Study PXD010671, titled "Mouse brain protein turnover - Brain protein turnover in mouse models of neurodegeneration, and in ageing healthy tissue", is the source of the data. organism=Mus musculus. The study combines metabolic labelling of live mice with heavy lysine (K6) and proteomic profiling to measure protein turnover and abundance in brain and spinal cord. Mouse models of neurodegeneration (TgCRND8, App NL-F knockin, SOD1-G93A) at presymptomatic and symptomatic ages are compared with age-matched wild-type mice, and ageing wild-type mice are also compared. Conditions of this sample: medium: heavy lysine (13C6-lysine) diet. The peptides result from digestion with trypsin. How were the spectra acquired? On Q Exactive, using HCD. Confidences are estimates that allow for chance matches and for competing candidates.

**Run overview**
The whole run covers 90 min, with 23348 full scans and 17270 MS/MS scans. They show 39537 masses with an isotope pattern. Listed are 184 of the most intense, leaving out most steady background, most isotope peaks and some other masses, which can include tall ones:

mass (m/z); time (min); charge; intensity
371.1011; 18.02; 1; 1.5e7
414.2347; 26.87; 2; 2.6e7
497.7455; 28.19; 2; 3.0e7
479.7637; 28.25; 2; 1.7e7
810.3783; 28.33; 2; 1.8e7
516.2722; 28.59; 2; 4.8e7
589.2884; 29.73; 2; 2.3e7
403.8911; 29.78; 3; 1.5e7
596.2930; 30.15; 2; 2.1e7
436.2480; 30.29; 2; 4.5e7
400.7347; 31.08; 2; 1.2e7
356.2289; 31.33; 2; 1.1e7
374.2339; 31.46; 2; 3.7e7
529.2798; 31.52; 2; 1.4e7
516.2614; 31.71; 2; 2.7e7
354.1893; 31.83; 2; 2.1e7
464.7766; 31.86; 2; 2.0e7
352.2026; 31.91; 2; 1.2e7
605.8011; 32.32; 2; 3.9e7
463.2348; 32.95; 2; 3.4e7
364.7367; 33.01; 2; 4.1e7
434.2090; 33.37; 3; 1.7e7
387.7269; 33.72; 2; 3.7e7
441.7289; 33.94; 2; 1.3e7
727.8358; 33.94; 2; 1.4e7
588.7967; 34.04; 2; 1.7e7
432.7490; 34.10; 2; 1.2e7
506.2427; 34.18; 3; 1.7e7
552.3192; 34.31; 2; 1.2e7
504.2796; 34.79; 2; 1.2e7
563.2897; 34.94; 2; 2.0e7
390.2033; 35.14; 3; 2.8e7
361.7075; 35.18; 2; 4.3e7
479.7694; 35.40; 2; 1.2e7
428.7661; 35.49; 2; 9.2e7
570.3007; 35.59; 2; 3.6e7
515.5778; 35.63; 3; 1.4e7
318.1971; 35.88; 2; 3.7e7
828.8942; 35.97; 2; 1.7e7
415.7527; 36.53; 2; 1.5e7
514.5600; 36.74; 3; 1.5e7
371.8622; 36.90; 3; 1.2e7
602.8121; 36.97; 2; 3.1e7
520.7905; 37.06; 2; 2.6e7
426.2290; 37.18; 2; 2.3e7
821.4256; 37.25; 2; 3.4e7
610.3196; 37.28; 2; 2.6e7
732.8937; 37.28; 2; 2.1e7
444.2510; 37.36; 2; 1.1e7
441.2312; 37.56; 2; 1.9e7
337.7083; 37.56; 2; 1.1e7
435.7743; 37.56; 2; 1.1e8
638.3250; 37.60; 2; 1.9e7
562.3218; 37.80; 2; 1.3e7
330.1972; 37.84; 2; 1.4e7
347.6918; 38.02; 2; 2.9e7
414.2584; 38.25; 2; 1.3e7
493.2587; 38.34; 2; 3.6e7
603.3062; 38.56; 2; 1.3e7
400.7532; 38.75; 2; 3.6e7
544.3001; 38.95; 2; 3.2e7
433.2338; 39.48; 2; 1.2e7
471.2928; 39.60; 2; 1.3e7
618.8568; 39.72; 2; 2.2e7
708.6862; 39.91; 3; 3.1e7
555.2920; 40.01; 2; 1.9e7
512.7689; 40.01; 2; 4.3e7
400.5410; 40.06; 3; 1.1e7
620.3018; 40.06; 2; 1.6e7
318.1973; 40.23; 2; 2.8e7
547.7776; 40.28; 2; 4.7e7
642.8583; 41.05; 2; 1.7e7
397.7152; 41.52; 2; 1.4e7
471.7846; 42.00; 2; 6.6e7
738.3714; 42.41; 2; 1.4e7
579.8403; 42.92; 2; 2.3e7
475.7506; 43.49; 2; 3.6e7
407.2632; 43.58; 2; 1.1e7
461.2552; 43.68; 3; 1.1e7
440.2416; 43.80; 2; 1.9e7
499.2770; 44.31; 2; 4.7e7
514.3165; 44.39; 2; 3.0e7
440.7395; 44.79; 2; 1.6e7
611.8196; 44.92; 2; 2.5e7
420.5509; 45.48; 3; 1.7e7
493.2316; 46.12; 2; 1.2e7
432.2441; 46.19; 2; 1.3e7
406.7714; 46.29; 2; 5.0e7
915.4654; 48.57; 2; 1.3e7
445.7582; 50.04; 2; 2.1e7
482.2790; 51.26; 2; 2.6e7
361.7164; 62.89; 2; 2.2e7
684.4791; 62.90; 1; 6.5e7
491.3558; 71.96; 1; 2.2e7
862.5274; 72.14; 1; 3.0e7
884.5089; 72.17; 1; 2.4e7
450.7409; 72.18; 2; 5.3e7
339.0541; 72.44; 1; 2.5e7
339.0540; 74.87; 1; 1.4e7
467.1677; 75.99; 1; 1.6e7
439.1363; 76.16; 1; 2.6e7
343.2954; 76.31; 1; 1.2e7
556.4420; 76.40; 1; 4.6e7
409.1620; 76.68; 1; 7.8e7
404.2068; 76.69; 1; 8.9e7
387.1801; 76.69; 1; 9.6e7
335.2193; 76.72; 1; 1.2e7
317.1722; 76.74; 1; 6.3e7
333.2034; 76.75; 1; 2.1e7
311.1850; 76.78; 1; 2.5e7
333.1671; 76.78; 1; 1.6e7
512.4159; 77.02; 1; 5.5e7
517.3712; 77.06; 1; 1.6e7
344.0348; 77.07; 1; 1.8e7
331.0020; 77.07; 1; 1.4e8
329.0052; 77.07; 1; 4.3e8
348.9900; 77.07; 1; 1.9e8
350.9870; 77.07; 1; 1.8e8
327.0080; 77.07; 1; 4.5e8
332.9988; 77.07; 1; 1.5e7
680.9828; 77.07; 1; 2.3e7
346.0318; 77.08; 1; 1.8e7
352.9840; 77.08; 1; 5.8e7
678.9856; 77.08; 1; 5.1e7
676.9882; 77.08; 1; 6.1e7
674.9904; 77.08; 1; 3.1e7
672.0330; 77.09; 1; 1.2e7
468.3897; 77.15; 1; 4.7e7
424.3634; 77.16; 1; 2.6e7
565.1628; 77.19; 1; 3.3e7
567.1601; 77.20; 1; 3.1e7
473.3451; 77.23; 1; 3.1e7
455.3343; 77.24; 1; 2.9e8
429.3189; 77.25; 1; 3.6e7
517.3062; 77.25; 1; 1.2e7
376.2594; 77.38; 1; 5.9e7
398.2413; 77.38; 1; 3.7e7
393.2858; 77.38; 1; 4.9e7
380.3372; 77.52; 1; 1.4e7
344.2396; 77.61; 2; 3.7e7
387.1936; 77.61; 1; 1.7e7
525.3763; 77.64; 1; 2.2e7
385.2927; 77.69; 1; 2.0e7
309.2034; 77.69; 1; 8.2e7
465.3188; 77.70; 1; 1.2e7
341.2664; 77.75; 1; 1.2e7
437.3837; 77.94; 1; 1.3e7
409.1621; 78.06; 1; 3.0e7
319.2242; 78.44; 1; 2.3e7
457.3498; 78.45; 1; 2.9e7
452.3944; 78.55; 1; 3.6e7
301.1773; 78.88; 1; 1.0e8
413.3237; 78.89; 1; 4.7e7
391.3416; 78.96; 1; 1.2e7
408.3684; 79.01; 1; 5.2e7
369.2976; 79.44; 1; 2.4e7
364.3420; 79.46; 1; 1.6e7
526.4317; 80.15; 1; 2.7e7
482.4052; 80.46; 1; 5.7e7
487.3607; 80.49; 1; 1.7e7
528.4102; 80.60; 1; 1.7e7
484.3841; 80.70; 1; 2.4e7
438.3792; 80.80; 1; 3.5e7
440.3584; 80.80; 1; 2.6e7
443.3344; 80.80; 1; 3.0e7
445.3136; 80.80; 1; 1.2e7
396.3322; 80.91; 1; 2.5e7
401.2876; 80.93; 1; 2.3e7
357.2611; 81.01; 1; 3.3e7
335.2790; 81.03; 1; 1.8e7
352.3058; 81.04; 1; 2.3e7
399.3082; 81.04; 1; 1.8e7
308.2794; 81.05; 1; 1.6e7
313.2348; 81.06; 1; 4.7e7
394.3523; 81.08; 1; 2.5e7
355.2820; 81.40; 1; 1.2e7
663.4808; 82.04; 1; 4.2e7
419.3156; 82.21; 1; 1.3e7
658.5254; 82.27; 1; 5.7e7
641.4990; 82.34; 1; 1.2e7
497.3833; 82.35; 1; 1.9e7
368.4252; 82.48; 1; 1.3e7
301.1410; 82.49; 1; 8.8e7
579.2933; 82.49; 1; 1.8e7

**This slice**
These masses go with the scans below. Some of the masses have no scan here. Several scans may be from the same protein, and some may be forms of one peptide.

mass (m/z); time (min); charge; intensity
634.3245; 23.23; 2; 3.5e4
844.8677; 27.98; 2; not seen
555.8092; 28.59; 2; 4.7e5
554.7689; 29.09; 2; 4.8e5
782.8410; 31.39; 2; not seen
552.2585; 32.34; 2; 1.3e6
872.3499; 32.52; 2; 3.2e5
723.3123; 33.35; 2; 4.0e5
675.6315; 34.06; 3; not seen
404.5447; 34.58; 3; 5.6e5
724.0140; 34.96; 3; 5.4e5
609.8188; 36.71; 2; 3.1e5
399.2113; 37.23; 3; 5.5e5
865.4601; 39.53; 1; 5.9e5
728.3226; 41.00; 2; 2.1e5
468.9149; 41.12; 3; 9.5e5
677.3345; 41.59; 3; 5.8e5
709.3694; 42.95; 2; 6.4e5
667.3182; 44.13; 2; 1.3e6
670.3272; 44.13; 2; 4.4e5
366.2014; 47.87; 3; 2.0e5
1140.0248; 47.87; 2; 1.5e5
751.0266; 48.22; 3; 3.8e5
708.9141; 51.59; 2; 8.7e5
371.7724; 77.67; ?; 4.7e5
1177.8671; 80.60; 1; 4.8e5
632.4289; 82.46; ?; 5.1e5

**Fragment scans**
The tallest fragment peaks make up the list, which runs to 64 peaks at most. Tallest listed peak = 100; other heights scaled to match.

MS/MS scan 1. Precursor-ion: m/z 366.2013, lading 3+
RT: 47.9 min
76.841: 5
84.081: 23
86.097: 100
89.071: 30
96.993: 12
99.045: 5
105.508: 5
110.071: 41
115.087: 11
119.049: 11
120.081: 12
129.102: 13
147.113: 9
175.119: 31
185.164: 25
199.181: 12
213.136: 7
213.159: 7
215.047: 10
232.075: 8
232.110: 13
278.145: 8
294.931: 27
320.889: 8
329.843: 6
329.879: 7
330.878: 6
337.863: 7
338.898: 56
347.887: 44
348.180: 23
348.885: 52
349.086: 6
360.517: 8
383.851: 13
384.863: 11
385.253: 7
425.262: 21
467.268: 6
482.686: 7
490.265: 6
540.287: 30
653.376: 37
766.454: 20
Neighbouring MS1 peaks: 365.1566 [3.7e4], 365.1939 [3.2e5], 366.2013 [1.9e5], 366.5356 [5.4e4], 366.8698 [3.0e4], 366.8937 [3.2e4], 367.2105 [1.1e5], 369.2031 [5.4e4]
Shortlist:
1. AC(+57.02)VLIDHLR, probability 99%
Protein: Multiple C2 and transmembrane domain-containing protein 1 (Mctp1, E9PV86)
Interpreted peaks:
m/z 86.10: L/I immonium
m/z 110.07: H immonium
m/z 653.38: y5
m/z 175.12: y1
m/z 540.29: y4
m/z 425.26: y3
m/z 766.45: y6
m/z 232.08: b2
m/z 213.14: y3++

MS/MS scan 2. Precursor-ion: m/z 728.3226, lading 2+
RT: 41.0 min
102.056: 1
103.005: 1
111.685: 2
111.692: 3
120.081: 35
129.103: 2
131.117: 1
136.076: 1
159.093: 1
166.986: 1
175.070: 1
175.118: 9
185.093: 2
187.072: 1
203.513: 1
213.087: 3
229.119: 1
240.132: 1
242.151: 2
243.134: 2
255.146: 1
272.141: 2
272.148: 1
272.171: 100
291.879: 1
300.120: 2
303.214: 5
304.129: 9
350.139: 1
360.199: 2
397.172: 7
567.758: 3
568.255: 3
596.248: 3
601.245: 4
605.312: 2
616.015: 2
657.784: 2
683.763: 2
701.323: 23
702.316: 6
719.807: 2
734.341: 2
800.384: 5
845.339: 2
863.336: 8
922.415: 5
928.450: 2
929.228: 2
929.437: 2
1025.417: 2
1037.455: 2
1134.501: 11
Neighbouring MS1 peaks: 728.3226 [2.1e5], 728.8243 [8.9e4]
Shortlist:
1. SSFPDSTEAFDPR, probability 99%
Protein: Membrane-associated guanylate kinase, WW and PDZ domain-containing protein 2 (Magi2, Q9WVQ1)
Interpreted peaks:
m/z 272.17: y2
m/z 120.08: F immonium
m/z 1134.50: y10
m/z 304.13: b3-H2O
m/z 175.12: y1
m/z 922.42: y8
m/z 601.25: int(PDSTEA)
m/z 213.09: int(PD)
m/z 568.26: y10++ M+1
m/z 567.76: y10++
m/z 300.12: int(PDS)
m/z 1037.46: y9
m/z 734.34: y6
m/z 719.81: precursor-NH3++
m/z 185.09: int(PD-CO)
m/z 605.31: y5
m/z 255.15: y2-NH3
m/z 175.07: b2
m/z 102.06: E immonium
Probably co-isolated: EGLDLQVPEDANR (2+, m/z 728.36): b2 187.07, y3 360.20, y6 701.32, y7 800.38, y8 928.45

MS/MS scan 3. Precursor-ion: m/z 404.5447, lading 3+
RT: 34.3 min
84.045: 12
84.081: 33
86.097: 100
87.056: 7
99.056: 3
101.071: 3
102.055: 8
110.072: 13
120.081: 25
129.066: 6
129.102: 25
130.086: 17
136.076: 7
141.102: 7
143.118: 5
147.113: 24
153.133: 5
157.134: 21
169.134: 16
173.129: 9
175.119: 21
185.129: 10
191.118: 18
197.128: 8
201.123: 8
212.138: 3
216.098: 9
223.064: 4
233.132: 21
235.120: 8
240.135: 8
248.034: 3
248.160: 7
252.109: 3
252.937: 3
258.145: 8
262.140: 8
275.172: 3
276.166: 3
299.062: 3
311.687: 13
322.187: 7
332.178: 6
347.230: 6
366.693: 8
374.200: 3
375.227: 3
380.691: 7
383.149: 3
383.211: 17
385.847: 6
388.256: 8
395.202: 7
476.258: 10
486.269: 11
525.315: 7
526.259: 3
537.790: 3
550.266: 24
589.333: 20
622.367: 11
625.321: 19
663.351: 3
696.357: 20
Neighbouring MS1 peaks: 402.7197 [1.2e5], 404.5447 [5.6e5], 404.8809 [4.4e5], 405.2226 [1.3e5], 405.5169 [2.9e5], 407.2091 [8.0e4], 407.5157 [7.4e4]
Shortlist:
1. M(+15.99)ITNNPHLQK, probability 99%
Protein: Metabotropic glycine receptor (Gpr158, Q8C419)
Interpreted peaks:
m/z 86.10: L/I immonium
m/z 84.08: K-NH3 immonium
m/z 129.10: y1-H2O
m/z 147.11: y1
m/z 233.13: a2
m/z 130.09: y1-NH3
m/z 383.21: precursor-CH4SO+++
m/z 110.07: H immonium
m/z 311.69: y5++
m/z 84.05: Q-NH3 immonium
m/z 622.37: y5
m/z 476.26: y8++
m/z 258.15: y2-NH3
m/z 388.26: y3
m/z 197.13: b2-CH4SO
m/z 525.32: y4
m/z 87.06: N immonium
m/z 275.17: y2
m/z 526.26: b5-CH4SO
m/z 101.07: Q immonium

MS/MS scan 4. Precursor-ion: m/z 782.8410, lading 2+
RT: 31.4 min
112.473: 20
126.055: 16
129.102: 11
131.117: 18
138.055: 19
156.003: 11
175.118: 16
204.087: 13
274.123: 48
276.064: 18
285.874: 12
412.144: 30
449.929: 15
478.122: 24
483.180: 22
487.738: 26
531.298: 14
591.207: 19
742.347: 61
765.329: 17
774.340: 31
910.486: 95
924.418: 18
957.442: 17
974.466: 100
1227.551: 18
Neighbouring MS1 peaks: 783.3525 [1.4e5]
Shortlist:
1. IC(+57.02)DSDPAQM(+15.99)ENIR, probability 90%
Protein: Adhesion G protein-coupled receptor L3 (Adgrl3, Q80TS3)
Interpreted peaks:
m/z 974.47: y8
m/z 274.12: b2
m/z 487.74: y8++
m/z 478.12: int(C(+57.02)DSD)
m/z 591.21: b5
m/z 1227.55: y11-CH4SO
m/z 957.44: y8-NH3
m/z 175.12: y1

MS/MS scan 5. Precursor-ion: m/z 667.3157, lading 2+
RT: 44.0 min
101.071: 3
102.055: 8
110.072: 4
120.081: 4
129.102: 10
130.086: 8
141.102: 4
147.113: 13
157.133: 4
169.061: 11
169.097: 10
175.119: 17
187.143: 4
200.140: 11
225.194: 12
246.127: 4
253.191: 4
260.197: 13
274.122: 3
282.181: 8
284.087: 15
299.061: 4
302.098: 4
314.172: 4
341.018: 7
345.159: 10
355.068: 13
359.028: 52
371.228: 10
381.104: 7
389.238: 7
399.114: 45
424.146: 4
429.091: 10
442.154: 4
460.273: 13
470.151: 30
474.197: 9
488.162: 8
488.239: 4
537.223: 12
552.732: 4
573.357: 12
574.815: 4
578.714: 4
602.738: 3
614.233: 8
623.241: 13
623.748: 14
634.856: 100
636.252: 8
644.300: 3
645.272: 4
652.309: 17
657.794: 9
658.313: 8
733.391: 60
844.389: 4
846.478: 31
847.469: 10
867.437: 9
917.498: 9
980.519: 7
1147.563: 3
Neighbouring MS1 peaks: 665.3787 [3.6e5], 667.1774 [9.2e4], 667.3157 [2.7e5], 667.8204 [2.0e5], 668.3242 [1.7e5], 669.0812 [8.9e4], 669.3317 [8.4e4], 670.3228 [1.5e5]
Shortlist:
1. EGDDAIC(+57.02)LAELK, probability 99%
Protein: Calcium-activated potassium channel subunit alpha-1 (Kcnma1, Q08460)
Interpreted peaks:
m/z 733.39: y6
m/z 399.11: b4-H2O
m/z 846.48: y7
m/z 470.15: b5-H2O
m/z 284.09: b3-H2O
m/z 260.20: y2
m/z 460.27: y4
m/z 147.11: y1
m/z 573.36: y5
m/z 169.06: b2-H2O
m/z 129.10: y1-H2O
m/z 371.23: y3-H2O
m/z 345.16: int(AIC(+57.02))
m/z 658.31: precursor-H2O++
m/z 102.06: a1
m/z 130.09: y1-NH3
m/z 488.16: b5
m/z 389.24: y3
m/z 246.13: int(IC(+57.02)-CO)
m/z 314.17: int(LAE)
m/z 302.10: b3
m/z 1147.56: y10
m/z 274.12: int(IC(+57.02))

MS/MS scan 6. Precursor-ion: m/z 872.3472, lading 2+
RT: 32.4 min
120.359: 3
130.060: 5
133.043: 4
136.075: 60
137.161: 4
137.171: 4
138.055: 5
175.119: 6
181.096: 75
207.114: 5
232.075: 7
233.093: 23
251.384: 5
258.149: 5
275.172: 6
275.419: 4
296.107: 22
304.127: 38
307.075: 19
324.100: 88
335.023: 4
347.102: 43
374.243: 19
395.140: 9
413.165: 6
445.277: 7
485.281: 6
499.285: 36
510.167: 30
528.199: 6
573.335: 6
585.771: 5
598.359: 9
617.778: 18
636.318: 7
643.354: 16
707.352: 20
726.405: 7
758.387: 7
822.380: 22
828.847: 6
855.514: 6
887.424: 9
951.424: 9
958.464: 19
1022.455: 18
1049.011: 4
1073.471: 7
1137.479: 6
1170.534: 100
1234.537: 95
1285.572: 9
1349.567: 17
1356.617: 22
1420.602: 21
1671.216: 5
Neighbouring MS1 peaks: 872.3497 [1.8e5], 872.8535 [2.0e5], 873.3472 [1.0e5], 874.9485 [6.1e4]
Shortlist:
1. YC(+57.02)ADPDAEDASNIM(+15.99)R, probability 99%
Protein: Calcium-activated potassium channel subunit alpha-1 (Kcnma1, Q08460)
Interpreted peaks:
m/z 1170.53: y11-CH4SO
m/z 1234.54: y11
m/z 324.10: b2
m/z 136.08: Y immonium
m/z 347.10: int(C(+57.02)AD)
m/z 510.17: b4
m/z 822.38: y7
m/z 296.11: a2
m/z 1420.60: y13
m/z 707.35: y6
m/z 958.46: y9-CH4SO
m/z 617.78: y11++
m/z 1022.46: y9
m/z 1349.57: y12
m/z 643.35: y6-CH4SO
m/z 395.14: b3
m/z 1285.57: y12-CH4SO
m/z 887.42: y8-CH4SO
m/z 951.42: y8
m/z 636.32: y5
m/z 232.08: int(C(+57.02)A)
m/z 485.28: y4-CH4SO
m/z 1137.48: y10
m/z 413.17: int(PDAE)
m/z 175.12: y1
m/z 528.20: int(PDAED)
m/z 585.77: y11-CH4SO++
m/z 133.04: C(cam) immonium

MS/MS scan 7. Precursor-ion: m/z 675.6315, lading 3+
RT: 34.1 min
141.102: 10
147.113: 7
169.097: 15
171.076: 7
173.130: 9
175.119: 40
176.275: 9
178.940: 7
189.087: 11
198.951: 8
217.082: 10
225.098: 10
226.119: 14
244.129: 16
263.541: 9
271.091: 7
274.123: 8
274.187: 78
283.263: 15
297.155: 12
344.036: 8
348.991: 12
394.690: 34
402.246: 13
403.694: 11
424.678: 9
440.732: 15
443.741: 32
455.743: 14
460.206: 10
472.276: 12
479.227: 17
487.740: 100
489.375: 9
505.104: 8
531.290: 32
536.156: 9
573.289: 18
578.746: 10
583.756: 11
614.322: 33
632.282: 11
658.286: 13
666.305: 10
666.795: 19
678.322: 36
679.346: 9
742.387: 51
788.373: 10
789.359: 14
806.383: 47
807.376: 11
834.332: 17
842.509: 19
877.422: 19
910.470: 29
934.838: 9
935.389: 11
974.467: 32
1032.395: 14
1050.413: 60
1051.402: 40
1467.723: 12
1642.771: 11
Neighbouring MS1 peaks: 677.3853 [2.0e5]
Shortlist:
1. TDDKIC(+57.02)DSDPAQM(+15.99)ENIR isolated at M+1, probability 99%
Protein: Adhesion G protein-coupled receptor L3 (Adgrl3, Q80TS3)
Interpreted peaks:
m/z 487.74: y8++
m/z 1050.41: b9
m/z 742.39: y6-CH4SO
m/z 806.38: y6
m/z 175.12: y1
m/z 678.32: y5
m/z 394.69: y6-H2O++
m/z 974.47: y8
m/z 531.29: y4
m/z 910.47: y8-CH4SO
m/z 877.42: y7
m/z 573.29: b5
m/z 479.23: y8-NH3++
m/z 244.13: int(DK)
m/z 169.10: int(PA)
m/z 1032.40: b9-H2O
m/z 455.74: y8-CH4SO++
m/z 789.36: y6-NH3
m/z 402.25: y3
m/z 297.16: int(PAQ)
m/z 935.39: b8
m/z 189.09: a2
m/z 403.69: y6++
m/z 141.10: int(PA-CO)
m/z 217.08: b2
m/z 460.21: b4
m/z 788.37: y6-H2O
m/z 424.68: b7++
m/z 274.12: int(IC(+57.02))

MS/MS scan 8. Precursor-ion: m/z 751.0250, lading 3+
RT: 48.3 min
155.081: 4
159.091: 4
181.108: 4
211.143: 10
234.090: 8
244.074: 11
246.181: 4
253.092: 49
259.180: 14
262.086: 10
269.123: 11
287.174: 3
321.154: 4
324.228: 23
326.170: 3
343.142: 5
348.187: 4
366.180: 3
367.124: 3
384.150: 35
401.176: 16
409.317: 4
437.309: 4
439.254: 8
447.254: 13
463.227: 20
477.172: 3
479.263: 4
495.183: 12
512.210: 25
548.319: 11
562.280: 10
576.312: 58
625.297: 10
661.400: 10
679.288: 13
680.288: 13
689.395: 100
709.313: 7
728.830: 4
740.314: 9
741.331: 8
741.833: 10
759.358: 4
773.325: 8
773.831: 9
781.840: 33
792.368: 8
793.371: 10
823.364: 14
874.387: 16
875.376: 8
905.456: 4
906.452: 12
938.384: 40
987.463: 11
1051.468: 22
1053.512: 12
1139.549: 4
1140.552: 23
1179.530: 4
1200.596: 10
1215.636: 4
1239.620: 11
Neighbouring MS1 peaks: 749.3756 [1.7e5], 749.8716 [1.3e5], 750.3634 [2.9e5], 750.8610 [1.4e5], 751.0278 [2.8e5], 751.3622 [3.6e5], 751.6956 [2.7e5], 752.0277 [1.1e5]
Shortlist:
1. HDPLLIPGNDQIDNM(+15.99)DSNVK, probability 99%
Protein: Calcium-activated potassium channel subunit alpha-1 (Kcnma1, Q08460)
Interpreted peaks:
m/z 689.40: b6
m/z 576.31: b5
m/z 253.09: b2
m/z 938.38: y8
m/z 384.15: int(PGND)
m/z 781.84: y14++
m/z 512.21: int(PGNDQ)
m/z 324.23: int(PLL)
m/z 1051.47: y9
m/z 463.23: b4
m/z 874.39: y8-CH4SO
m/z 823.36: y7
m/z 447.25: y4
m/z 269.12: int(PGN)
m/z 548.32: a5
m/z 987.46: y9-CH4SO
m/z 562.28: y5
m/z 661.40: a6
m/z 211.14: int(PL)
m/z 1200.60: b11
m/z 773.83: y14-NH3++ M+1
m/z 773.33: y14-NH3++
m/z 439.25: int(DPLL)
m/z 709.31: y6
m/z 246.18: y2
m/z 155.08: int(PG)
m/z 437.31: int(PLLI)
m/z 1179.53: y10
m/z 479.26: b9++
m/z 759.36: y7-CH4SO
m/z 326.17: int(DPL)
Probably co-isolated: C(+57.02)TVSFLLSEDGSGK (2+, m/z 750.36): b2 262.09, y4 348.19, y7 679.29, y8 792.37, y9 905.46, y11 1139.55

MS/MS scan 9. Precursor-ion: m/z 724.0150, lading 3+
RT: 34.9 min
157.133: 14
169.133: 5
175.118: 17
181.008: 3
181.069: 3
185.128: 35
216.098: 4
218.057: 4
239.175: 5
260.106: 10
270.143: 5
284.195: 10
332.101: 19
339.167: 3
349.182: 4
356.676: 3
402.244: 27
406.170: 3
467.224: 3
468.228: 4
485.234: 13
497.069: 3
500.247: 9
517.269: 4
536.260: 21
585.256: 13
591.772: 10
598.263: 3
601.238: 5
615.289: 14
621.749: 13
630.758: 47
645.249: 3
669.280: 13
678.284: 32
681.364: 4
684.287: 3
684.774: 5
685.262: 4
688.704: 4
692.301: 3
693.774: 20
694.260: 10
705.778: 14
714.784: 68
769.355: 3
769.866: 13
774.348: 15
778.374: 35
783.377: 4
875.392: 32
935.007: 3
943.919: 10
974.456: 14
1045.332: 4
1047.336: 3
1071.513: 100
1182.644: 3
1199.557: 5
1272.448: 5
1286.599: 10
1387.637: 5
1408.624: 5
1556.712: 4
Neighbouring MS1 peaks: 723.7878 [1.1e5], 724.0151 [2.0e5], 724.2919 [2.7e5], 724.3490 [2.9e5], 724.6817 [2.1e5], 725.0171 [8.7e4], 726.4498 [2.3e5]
Shortlist:
1. LAVC(+57.02)GNPATSQPVTSSNHSSR, probability 99%
Protein: E3 ubiquitin-protein ligase NEDD4 (Nedd4, P46935)
Interpreted peaks:
m/z 1071.51: y10
m/z 778.37: y15++
m/z 185.13: b2
m/z 875.39: y8
m/z 536.26: y10++
m/z 332.10: int(C(+57.02)GN)
m/z 175.12: y1
m/z 774.35: y7
m/z 615.29: b6
m/z 157.13: a2
m/z 974.46: y9
m/z 769.87: y15-NH3++
m/z 485.23: int(PATSQ)
m/z 1286.60: y12
m/z 943.92: y18++
m/z 284.20: b3
m/z 591.77: y11-NH3++
m/z 260.11: int(VC(+57.02))
m/z 1199.56: y11
m/z 270.14: int(PAT)
m/z 1387.64: y13
m/z 218.06: int(C(+57.02)G)
m/z 468.23: y4-H2O
m/z 216.10: int(SQ)
m/z 349.18: y3
m/z 783.38: b8
m/z 598.26: b6-NH3

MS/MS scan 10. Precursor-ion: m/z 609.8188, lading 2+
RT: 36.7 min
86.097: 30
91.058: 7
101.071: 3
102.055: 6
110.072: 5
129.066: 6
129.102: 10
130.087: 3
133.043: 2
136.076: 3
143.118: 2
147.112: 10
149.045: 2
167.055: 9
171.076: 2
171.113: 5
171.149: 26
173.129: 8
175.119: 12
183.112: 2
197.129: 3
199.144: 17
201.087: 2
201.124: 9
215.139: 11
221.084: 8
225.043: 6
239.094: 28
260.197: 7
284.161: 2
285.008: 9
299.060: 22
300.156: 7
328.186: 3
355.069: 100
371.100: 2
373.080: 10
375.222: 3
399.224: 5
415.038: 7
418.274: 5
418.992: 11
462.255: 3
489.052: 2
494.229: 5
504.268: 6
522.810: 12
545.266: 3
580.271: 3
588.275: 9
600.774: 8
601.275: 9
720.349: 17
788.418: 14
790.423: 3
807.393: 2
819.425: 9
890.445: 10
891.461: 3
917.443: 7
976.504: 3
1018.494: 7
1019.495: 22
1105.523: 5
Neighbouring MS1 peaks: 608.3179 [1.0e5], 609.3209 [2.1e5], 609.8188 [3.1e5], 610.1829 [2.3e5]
Shortlist:
1. LSTEGNLEDLK, probability 99%
Protein: Adhesion G protein-coupled receptor L3 (Adgrl3, Q80TS3)
Interpreted peaks:
m/z 86.10: L/I immonium
m/z 788.42: y7
m/z 129.10: y1-H2O
m/z 147.11: y1
m/z 201.12: b2
m/z 173.13: a2
m/z 1018.49: y9
m/z 260.20: y2
m/z 917.44: y8
m/z 102.06: E immonium
m/z 504.27: y4
m/z 1105.52: y10
m/z 375.22: y3
m/z 130.09: y1-NH3
m/z 284.16: b3-H2O
m/z 183.11: b2-H2O

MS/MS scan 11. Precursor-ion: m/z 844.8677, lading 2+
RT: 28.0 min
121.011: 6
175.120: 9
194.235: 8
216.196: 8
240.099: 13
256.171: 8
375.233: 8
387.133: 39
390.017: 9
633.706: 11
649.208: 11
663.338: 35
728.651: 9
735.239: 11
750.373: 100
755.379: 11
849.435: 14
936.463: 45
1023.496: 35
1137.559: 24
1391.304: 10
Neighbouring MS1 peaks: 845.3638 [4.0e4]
Shortlist:
1. EQM(+15.99)M(+15.99)NSSVSSGSGSLR, probability 99%
Protein: Disks large homolog 1 (Dlg1, Q811D0)
Interpreted peaks:
m/z 750.37: y8
m/z 936.46: y10
m/z 387.13: b3-H2O
m/z 663.34: y7
m/z 1023.50: y11
m/z 1137.56: y12
m/z 849.44: y9
m/z 240.10: b2-H2O
m/z 735.24: b6-H2O
m/z 649.21: b5-NH3
m/z 175.12: y1
m/z 375.23: y3

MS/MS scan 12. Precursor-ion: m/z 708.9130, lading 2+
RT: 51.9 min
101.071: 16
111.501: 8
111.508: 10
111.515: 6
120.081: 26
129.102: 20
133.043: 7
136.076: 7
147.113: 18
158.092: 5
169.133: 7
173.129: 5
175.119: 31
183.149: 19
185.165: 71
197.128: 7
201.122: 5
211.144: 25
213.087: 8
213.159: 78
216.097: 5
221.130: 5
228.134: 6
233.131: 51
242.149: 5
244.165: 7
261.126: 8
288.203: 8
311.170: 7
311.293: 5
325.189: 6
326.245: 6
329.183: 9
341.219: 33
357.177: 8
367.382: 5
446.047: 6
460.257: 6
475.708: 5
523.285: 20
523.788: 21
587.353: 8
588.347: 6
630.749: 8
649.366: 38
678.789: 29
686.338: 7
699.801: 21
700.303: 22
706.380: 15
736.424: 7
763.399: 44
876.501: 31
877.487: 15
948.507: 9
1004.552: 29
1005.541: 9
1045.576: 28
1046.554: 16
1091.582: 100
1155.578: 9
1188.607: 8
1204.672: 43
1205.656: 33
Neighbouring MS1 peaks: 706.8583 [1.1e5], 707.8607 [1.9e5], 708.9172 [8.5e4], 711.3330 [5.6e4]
Shortlist:
1. IVISQLNPYTLR, probability 99%
Protein: Adhesion G protein-coupled receptor L3 (Adgrl3, Q80TS3) (or a close relative)
Interpreted peaks:
m/z 1091.58: y9
m/z 213.16: b2
m/z 185.17: a2
m/z 1204.67: y10
m/z 649.37: y5
m/z 876.50: y7
m/z 175.12: y1
m/z 1004.55: y8
m/z 101.07: Q immonium
m/z 329.18: int(ISQ)
m/z 288.20: y2
m/z 311.17: int(ISQ-H2O)
m/z 136.08: Y immonium
m/z 326.25: b3
m/z 228.13: int(LN)
m/z 325.19: int(LNP)
m/z 201.12: int(IS)
m/z 216.10: int(SQ)
m/z 242.15: int(QL)
m/z 158.09: y1-NH3
m/z 173.13: int(IS-CO)

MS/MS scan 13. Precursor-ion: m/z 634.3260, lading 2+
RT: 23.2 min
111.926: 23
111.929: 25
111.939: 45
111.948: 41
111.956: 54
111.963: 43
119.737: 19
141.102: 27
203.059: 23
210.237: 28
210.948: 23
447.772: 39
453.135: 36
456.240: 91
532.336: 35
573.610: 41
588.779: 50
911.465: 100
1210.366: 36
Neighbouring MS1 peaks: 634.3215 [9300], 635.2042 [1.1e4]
Shortlist: unidentified

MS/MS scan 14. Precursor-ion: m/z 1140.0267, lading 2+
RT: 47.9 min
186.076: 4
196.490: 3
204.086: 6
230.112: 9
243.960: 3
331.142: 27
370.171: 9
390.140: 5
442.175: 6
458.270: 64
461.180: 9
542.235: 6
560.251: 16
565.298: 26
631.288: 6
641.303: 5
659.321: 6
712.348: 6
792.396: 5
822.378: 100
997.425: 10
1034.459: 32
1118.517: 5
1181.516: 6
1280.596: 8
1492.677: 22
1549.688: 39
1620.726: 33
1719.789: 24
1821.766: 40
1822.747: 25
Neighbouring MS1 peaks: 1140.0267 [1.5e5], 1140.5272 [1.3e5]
Shortlist:
1. TQC(+57.02)AVVAGPDVFPDPC(+57.02)PGTYK, probability 99%
Protein: Adhesion G protein-coupled receptor L3 (Adgrl3, Q80TS3)
Interpreted peaks:
m/z 822.38: y7
m/z 1549.69: y14
m/z 1620.73: y15
m/z 1034.46: y9
m/z 331.14: int(C(+57.02)AV)
m/z 565.30: y5
m/z 1719.79: y16
m/z 1492.68: y13
m/z 560.25: b5
m/z 461.18: b4
m/z 230.11: b2
m/z 1280.60: y11
m/z 659.32: b6
m/z 542.24: b5-H2O
m/z 712.35: b7-H2O
m/z 1181.52: y10
m/z 390.14: b3
m/z 641.30: b6-H2O

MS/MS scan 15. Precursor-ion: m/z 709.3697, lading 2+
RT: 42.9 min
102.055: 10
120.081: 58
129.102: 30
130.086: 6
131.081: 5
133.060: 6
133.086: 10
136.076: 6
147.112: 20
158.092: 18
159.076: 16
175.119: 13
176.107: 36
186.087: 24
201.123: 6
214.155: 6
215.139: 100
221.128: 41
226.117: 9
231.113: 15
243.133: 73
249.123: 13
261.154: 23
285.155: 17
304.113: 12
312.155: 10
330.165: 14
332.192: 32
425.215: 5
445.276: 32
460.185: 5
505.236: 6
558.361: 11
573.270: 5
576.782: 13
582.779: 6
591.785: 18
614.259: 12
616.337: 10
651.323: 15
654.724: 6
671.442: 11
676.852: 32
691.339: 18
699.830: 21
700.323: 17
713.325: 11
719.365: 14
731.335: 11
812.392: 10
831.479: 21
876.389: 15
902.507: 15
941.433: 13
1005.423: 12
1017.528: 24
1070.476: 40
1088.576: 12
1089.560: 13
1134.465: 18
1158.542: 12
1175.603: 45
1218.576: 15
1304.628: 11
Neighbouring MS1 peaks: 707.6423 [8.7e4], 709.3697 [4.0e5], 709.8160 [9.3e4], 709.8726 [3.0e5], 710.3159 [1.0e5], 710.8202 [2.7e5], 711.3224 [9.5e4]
Shortlist:
1. IESADAC(+57.02)LILANK, probability 99%
Protein: Calcium-activated potassium channel subunit alpha-1 (Kcnma1, Q08460)
Interpreted peaks:
m/z 215.14: a2
m/z 243.13: b2
m/z 1175.60: y11
m/z 445.28: y4
m/z 332.19: y3
m/z 129.10: y1-H2O
m/z 1017.53: y9
m/z 261.15: y2
m/z 831.48: y7
m/z 147.11: y1
m/z 902.51: y8
m/z 330.17: b3
m/z 1088.58: y10
m/z 671.44: y6
m/z 1304.63: y12
m/z 558.36: y5
m/z 312.16: b3-H2O
m/z 102.06: E immonium
m/z 130.09: y1-NH3
m/z 460.19: int(DAC(+57.02)L)
Probably co-isolated: NAVEEYVYEM(+15.99)R (2+, m/z 709.81): y1 175.12, b2 186.09, b3 285.16, y4 614.26, y5 713.33, y6 876.39, y8 1134.47

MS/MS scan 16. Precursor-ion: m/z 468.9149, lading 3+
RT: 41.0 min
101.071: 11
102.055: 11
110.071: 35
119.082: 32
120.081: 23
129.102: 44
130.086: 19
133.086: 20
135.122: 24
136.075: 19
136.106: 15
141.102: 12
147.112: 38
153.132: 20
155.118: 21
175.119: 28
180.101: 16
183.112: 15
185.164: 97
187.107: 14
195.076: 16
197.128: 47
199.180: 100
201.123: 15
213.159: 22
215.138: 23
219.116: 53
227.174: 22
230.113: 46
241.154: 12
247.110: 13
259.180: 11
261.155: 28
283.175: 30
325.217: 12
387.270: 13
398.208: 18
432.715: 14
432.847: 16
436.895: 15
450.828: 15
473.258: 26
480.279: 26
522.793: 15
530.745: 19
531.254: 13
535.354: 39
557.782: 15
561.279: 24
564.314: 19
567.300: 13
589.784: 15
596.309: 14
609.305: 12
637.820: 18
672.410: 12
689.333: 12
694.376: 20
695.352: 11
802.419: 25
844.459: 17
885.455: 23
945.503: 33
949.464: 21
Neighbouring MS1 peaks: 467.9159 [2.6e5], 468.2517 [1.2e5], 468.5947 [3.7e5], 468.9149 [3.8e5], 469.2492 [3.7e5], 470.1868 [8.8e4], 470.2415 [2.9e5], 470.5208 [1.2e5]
Shortlist:
1. IITQM(+15.99)LQYHNK, probability 99%
Protein: Calcium-activated potassium channel subunit alpha-1 (Kcnma1, Q08460)
Interpreted peaks:
m/z 199.18: a2
m/z 129.10: y1-H2O
m/z 147.11: y1
m/z 110.07: H immonium
m/z 261.16: y2
m/z 802.42: y6
m/z 561.28: y4
m/z 885.46: y7-CH4SO
m/z 227.17: b2
m/z 949.46: y7
m/z 136.08: Y immonium
m/z 530.75: y8-NH3++
m/z 130.09: y1-NH3
m/z 398.21: y3
m/z 637.82: y10-NH3++
m/z 844.46: b7
m/z 557.78: y9-CH4SO++
m/z 589.78: y9++
m/z 689.33: y5
m/z 101.07: Q immonium

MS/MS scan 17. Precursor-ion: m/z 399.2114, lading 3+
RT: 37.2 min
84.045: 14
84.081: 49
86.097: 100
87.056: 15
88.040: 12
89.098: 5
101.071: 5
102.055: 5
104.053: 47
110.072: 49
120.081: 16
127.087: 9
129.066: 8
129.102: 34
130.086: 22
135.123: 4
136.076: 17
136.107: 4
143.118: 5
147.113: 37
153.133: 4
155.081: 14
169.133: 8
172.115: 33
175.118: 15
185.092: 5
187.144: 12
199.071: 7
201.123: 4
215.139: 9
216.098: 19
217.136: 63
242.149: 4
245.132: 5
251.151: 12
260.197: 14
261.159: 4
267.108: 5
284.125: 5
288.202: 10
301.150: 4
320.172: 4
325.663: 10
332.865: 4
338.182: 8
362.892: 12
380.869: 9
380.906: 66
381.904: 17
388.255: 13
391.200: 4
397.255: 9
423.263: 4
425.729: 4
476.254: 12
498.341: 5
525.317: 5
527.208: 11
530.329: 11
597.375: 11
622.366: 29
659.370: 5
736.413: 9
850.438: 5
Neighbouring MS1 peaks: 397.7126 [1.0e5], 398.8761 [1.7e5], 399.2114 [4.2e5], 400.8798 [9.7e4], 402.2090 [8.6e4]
Relative to scan 3, this peptide measures about 16.00 Da lighter. Shared peaks include scan 3's y1, y3, y4, y5 and y8++.
Shortlist:
1. MITNNPHLQK, probability 98%
Protein: Metabotropic glycine receptor (Gpr158, Q8C419)
Interpreted peaks:
m/z 86.10: L/I immonium
m/z 217.14: a2
m/z 84.08: K-NH3 immonium
m/z 110.07: H immonium
m/z 104.05: M immonium
m/z 147.11: y1
m/z 129.10: y1-H2O
m/z 622.37: y5
m/z 130.09: y1-NH3
m/z 216.10: int(TN)
m/z 87.06: N immonium
m/z 84.05: Q-NH3 immonium
m/z 388.26: y3
m/z 476.25: y8++
m/z 251.15: int(HL)
m/z 187.14: int(IT-CO)
m/z 215.14: int(IT)
m/z 736.41: y6
m/z 525.32: y4
m/z 245.13: b2
m/z 101.07: Q immonium
m/z 242.15: int(LQ)
m/z 425.73: y7++

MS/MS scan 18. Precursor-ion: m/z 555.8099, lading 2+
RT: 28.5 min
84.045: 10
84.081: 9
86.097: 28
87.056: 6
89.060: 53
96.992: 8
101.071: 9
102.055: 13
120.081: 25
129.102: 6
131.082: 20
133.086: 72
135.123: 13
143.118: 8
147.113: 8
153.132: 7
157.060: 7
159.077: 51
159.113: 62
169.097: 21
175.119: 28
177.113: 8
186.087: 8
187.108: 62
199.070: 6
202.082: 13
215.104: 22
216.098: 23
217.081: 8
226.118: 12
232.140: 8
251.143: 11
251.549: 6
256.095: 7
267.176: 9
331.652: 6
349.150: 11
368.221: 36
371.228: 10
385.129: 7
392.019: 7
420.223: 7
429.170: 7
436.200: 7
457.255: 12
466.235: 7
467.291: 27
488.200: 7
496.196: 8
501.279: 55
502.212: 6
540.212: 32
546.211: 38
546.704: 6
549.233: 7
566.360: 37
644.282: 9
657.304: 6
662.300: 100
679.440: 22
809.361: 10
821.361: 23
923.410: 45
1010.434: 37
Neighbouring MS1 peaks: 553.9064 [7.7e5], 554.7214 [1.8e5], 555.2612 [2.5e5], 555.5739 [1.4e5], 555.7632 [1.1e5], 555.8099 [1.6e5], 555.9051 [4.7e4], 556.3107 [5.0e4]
Shortlist:
1. TGGSEIVVTNK(+6.02), probability 99%
Protein: E3 ubiquitin-protein ligase NEDD4 (Nedd4, P46935)
Interpreted peaks:
m/z 159.08: b2
m/z 566.36: y5
m/z 368.22: y3
m/z 86.10: L/I immonium
m/z 467.29: y4
m/z 216.10: b3
m/z 679.44: y6
m/z 131.08: a2
m/z 102.06: E immonium
m/z 202.08: int(GGS)
m/z 135.12: y1-H2O
m/z 84.05: E-H2O immonium
m/z 267.18: y2
m/z 153.13: y1
m/z 87.06: N immonium

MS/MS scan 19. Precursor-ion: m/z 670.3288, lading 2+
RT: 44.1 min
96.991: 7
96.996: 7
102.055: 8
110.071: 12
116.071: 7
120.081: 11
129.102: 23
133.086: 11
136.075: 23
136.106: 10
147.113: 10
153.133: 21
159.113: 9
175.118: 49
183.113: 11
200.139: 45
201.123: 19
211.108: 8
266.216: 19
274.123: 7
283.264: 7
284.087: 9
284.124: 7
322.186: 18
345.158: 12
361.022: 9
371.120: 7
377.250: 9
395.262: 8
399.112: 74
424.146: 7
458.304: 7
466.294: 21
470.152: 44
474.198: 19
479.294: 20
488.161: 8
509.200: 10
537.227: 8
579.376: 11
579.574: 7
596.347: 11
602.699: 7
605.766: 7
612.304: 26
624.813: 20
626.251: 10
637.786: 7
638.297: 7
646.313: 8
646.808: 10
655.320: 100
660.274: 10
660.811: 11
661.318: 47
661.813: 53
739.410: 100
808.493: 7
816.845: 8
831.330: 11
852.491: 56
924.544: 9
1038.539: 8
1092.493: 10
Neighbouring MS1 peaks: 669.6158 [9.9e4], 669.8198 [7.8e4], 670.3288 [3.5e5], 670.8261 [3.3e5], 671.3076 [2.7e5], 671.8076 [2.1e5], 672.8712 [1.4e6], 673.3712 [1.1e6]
Against scan 5, this peptide measures about 6.03 Da heavier. Shared peaks include that scan's b5. Moved by the same mass: scan 5's y2 to 266.22, y3 to 395.26, y4 to 466.29, y5 to 579.38, y6 to 739.41.
Shortlist:
1. EGDDAIC(+57.02)LAELK(+6.02), probability 99%
Protein: Calcium-activated potassium channel subunit alpha-1 (Kcnma1, Q08460)
Interpreted peaks:
m/z 739.41: y6
m/z 399.11: b4-H2O
m/z 852.49: y7
m/z 661.81: precursor-NH3++
m/z 661.32: precursor-H2O++
m/z 470.15: b5-H2O
m/z 466.29: y4
m/z 153.13: y1
m/z 266.22: y2
m/z 474.20: int(C(+57.02)LAE)
m/z 345.16: int(AIC(+57.02))
m/z 579.38: y5
m/z 136.11: y1-NH3
m/z 284.09: b3-H2O
m/z 377.25: y3-H2O
m/z 102.06: a1
m/z 488.16: b5
m/z 395.26: y3
m/z 274.12: int(IC(+57.02))

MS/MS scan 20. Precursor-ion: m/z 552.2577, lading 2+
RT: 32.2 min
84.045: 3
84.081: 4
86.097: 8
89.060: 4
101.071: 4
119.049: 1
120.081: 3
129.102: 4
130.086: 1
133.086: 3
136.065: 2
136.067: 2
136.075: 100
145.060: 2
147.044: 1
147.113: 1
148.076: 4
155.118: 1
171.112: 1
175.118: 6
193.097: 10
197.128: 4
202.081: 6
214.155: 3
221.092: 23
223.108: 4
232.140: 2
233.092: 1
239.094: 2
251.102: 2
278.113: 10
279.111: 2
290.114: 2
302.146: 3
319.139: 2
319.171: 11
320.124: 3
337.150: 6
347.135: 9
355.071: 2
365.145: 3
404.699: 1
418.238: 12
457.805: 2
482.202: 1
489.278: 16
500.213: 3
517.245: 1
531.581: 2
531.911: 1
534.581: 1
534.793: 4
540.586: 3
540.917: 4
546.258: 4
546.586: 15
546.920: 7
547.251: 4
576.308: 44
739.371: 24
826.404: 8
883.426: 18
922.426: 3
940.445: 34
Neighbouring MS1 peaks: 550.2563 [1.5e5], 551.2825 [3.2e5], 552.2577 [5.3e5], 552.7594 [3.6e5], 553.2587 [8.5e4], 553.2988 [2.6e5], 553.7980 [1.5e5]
Shortlist:
1. YGGSYSAVSGR, probability 99%
Protein: Calcium-activated potassium channel subunit alpha-1 (Kcnma1, Q08460)
Interpreted peaks:
m/z 136.08: Y immonium
m/z 576.31: y6
m/z 940.45: y10
m/z 739.37: y7
m/z 221.09: b2
m/z 883.43: y9
m/z 489.28: y5
m/z 418.24: y4
m/z 319.17: y3
m/z 278.11: b3
m/z 193.10: a2
m/z 347.14: b4-H2O
m/z 826.40: y8
m/z 175.12: y1
m/z 202.08: int(GGS)
m/z 337.15: a4
m/z 223.11: int(SY-CO)
m/z 302.15: y3-NH3
m/z 365.15: b4
m/z 145.06: int(GS)
m/z 232.14: y2
m/z 251.10: int(SY)
m/z 404.70: y8-H2O++
m/z 233.09: int(SY-H2O)
m/z 171.11: int(AV)

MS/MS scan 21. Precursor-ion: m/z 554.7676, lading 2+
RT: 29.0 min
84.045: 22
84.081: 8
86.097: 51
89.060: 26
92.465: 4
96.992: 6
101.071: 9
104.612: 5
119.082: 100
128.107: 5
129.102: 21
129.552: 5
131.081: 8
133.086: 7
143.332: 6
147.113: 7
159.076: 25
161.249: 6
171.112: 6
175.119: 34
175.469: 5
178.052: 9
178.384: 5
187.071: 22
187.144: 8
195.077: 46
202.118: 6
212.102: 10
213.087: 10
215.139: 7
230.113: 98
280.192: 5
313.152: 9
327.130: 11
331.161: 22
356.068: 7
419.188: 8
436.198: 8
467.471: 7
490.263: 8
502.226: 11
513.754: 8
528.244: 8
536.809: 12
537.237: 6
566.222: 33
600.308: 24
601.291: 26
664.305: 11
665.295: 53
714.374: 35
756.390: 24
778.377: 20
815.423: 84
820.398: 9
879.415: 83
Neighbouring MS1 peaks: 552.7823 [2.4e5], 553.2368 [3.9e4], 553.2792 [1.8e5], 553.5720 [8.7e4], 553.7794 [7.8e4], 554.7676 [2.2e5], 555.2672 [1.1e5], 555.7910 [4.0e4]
Shortlist:
1. TQTLVM(+15.99)EDR, probability 99%
Protein: Metabotropic glycine receptor (Gpr158, Q8C419)
Interpreted peaks:
m/z 230.11: b2
m/z 815.42: y7-CH4SO
m/z 879.42: y7
m/z 665.30: y5
m/z 86.10: L/I immonium
m/z 714.37: y6-CH4SO
m/z 175.12: y1
m/z 566.22: y4
m/z 601.29: y5-CH4SO
m/z 331.16: b3
m/z 84.05: E-H2O immonium
m/z 778.38: y6
m/z 502.23: y4-CH4SO
m/z 212.10: b2-H2O
m/z 213.09: b2-NH3
m/z 313.15: b3-H2O
m/z 101.07: Q immonium
m/z 419.19: y3
m/z 202.12: a2

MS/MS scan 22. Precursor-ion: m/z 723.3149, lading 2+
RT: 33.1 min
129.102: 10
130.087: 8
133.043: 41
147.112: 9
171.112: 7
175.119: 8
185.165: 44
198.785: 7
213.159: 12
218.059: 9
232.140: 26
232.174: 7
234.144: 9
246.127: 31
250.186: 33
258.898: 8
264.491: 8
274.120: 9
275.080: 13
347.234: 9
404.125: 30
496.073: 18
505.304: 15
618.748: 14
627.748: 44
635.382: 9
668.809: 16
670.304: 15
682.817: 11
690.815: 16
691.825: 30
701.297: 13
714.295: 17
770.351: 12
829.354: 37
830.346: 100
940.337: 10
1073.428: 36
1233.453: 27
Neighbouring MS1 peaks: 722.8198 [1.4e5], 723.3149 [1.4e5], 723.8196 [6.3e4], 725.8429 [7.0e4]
Shortlist:
1. VLC(+57.02)GGEPC(+57.02)PEN(+0.98)GR, probability 70%
2. other, probability 30%
Protein: Membrane-associated guanylate kinase, WW and PDZ domain-containing protein 2 (Magi2, Q9WVQ1), if the peptide is right
Interpreted peaks:
m/z 830.35: y7
m/z 185.17: a2
m/z 133.04: C(cam) immonium
m/z 1073.43: y10
m/z 404.13: int(C(+57.02)GGE)
m/z 1233.45: y11
m/z 232.14: y2
m/z 275.08: int(C(+57.02)GG)
m/z 213.16: b2
m/z 175.12: y1

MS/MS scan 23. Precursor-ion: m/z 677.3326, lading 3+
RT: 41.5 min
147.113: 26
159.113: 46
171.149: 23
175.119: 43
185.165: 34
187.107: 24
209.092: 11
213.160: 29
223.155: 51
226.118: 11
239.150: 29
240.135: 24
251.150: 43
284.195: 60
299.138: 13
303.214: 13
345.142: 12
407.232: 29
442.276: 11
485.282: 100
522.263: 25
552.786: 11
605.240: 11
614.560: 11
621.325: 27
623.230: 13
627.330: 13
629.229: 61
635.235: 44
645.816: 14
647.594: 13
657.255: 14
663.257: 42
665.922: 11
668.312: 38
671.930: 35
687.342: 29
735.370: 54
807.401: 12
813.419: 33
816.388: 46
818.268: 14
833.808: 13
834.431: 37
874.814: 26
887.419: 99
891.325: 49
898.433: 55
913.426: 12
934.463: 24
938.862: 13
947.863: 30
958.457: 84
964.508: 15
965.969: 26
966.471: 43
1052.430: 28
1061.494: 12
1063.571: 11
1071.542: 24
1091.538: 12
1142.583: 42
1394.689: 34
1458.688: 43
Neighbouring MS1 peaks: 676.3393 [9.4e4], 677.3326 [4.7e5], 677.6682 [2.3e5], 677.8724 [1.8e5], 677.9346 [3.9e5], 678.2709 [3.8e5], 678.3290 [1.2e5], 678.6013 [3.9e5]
Shortlist:
1. VSEQKPQATYYNVDM(+15.99)LK, probability 99%
Protein: SH3-containing GRB2-like protein 3-interacting protein 1 (Sgip1, Q8VD37)
Interpreted peaks:
m/z 898.43: y7
m/z 735.37: y6
m/z 159.11: a2
m/z 966.47: y16++ M+1
m/z 1458.69: y12
m/z 834.43: y7-CH4SO
m/z 1394.69: y12-CH4SO
m/z 407.23: y3
m/z 621.33: y5
m/z 147.11: y1
m/z 965.97: y16++
m/z 522.26: y4
m/z 187.11: b2
m/z 1061.49: y8

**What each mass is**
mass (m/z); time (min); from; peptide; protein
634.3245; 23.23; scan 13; unknown; -
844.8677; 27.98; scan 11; EQM(+15.99)M(+15.99)NSSVSSGSGSLR; Dlg1
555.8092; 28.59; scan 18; TGGSEIVVTNK(+6.02); Nedd4
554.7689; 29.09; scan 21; TQTLVM(+15.99)EDR; Gpr158
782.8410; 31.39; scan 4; IC(+57.02)DSDPAQM(+15.99)ENIR; Adgrl3
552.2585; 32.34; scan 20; YGGSYSAVSGR; Kcnma1
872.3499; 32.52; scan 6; YC(+57.02)ADPDAEDASNIM(+15.99)R; Kcnma1
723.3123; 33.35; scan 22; VLC(+57.02)GGEPC(+57.02)PEN(+0.98)GR (uncertain); Magi2, if the peptide is right
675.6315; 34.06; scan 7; TDDKIC(+57.02)DSDPAQM(+15.99)ENIR isolated at M+1; Adgrl3
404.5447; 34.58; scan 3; M(+15.99)ITNNPHLQK; Gpr158
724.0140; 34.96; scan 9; LAVC(+57.02)GNPATSQPVTSSNHSSR; Nedd4
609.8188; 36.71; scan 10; LSTEGNLEDLK; Adgrl3
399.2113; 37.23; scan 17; MITNNPHLQK; Gpr158
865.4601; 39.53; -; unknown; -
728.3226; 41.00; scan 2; SSFPDSTEAFDPR; Magi2
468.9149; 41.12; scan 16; IITQM(+15.99)LQYHNK; Kcnma1
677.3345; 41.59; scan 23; VSEQKPQATYYNVDM(+15.99)LK; Sgip1
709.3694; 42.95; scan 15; IESADAC(+57.02)LILANK; Kcnma1
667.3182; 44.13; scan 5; EGDDAIC(+57.02)LAELK; Kcnma1
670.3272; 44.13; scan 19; EGDDAIC(+57.02)LAELK(+6.02); Kcnma1
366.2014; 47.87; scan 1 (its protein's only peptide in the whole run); AC(+57.02)VLIDHLR; Mctp1 (rests on one peptide)
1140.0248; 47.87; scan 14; TQC(+57.02)AVVAGPDVFPDPC(+57.02)PGTYK; Adgrl3
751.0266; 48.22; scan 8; HDPLLIPGNDQIDNM(+15.99)DSNVK; Kcnma1
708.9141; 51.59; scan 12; IVISQLNPYTLR; Adgrl3 (or a close relative)
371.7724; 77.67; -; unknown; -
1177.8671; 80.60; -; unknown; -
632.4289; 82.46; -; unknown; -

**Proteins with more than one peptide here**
- Scans 3, 17 and 21: 2 peptides of Metabotropic glycine receptor (Gpr158, Q8C419). These scans cover residues 733-742 and 920-928 of its 1200 residues.
- Scans 4, 7, 10, 12 and 14: 5 peptides of Adhesion G protein-coupled receptor L3 (Adgrl3, Q80TS3). These scans cover residues 129-145, 163-183, 353-364 and 772-782 of its 1537 residues. 1 of the peptides could also come from a close relative.
- Scans 5, 6, 8, 15, 16, 19 and 20: 6 peptides of Calcium-activated potassium channel subunit alpha-1 (Kcnma1, Q08460). These scans cover residues 397-407, 481-508, 521-531, 544-555 and 734-753 of its 1209 residues.
- Scans 9 and 18: 2 peptides of E3 ubiquitin-protein ligase NEDD4 (Nedd4, P46935). These scans cover residues 362-382 and 704-714 of its 887 residues.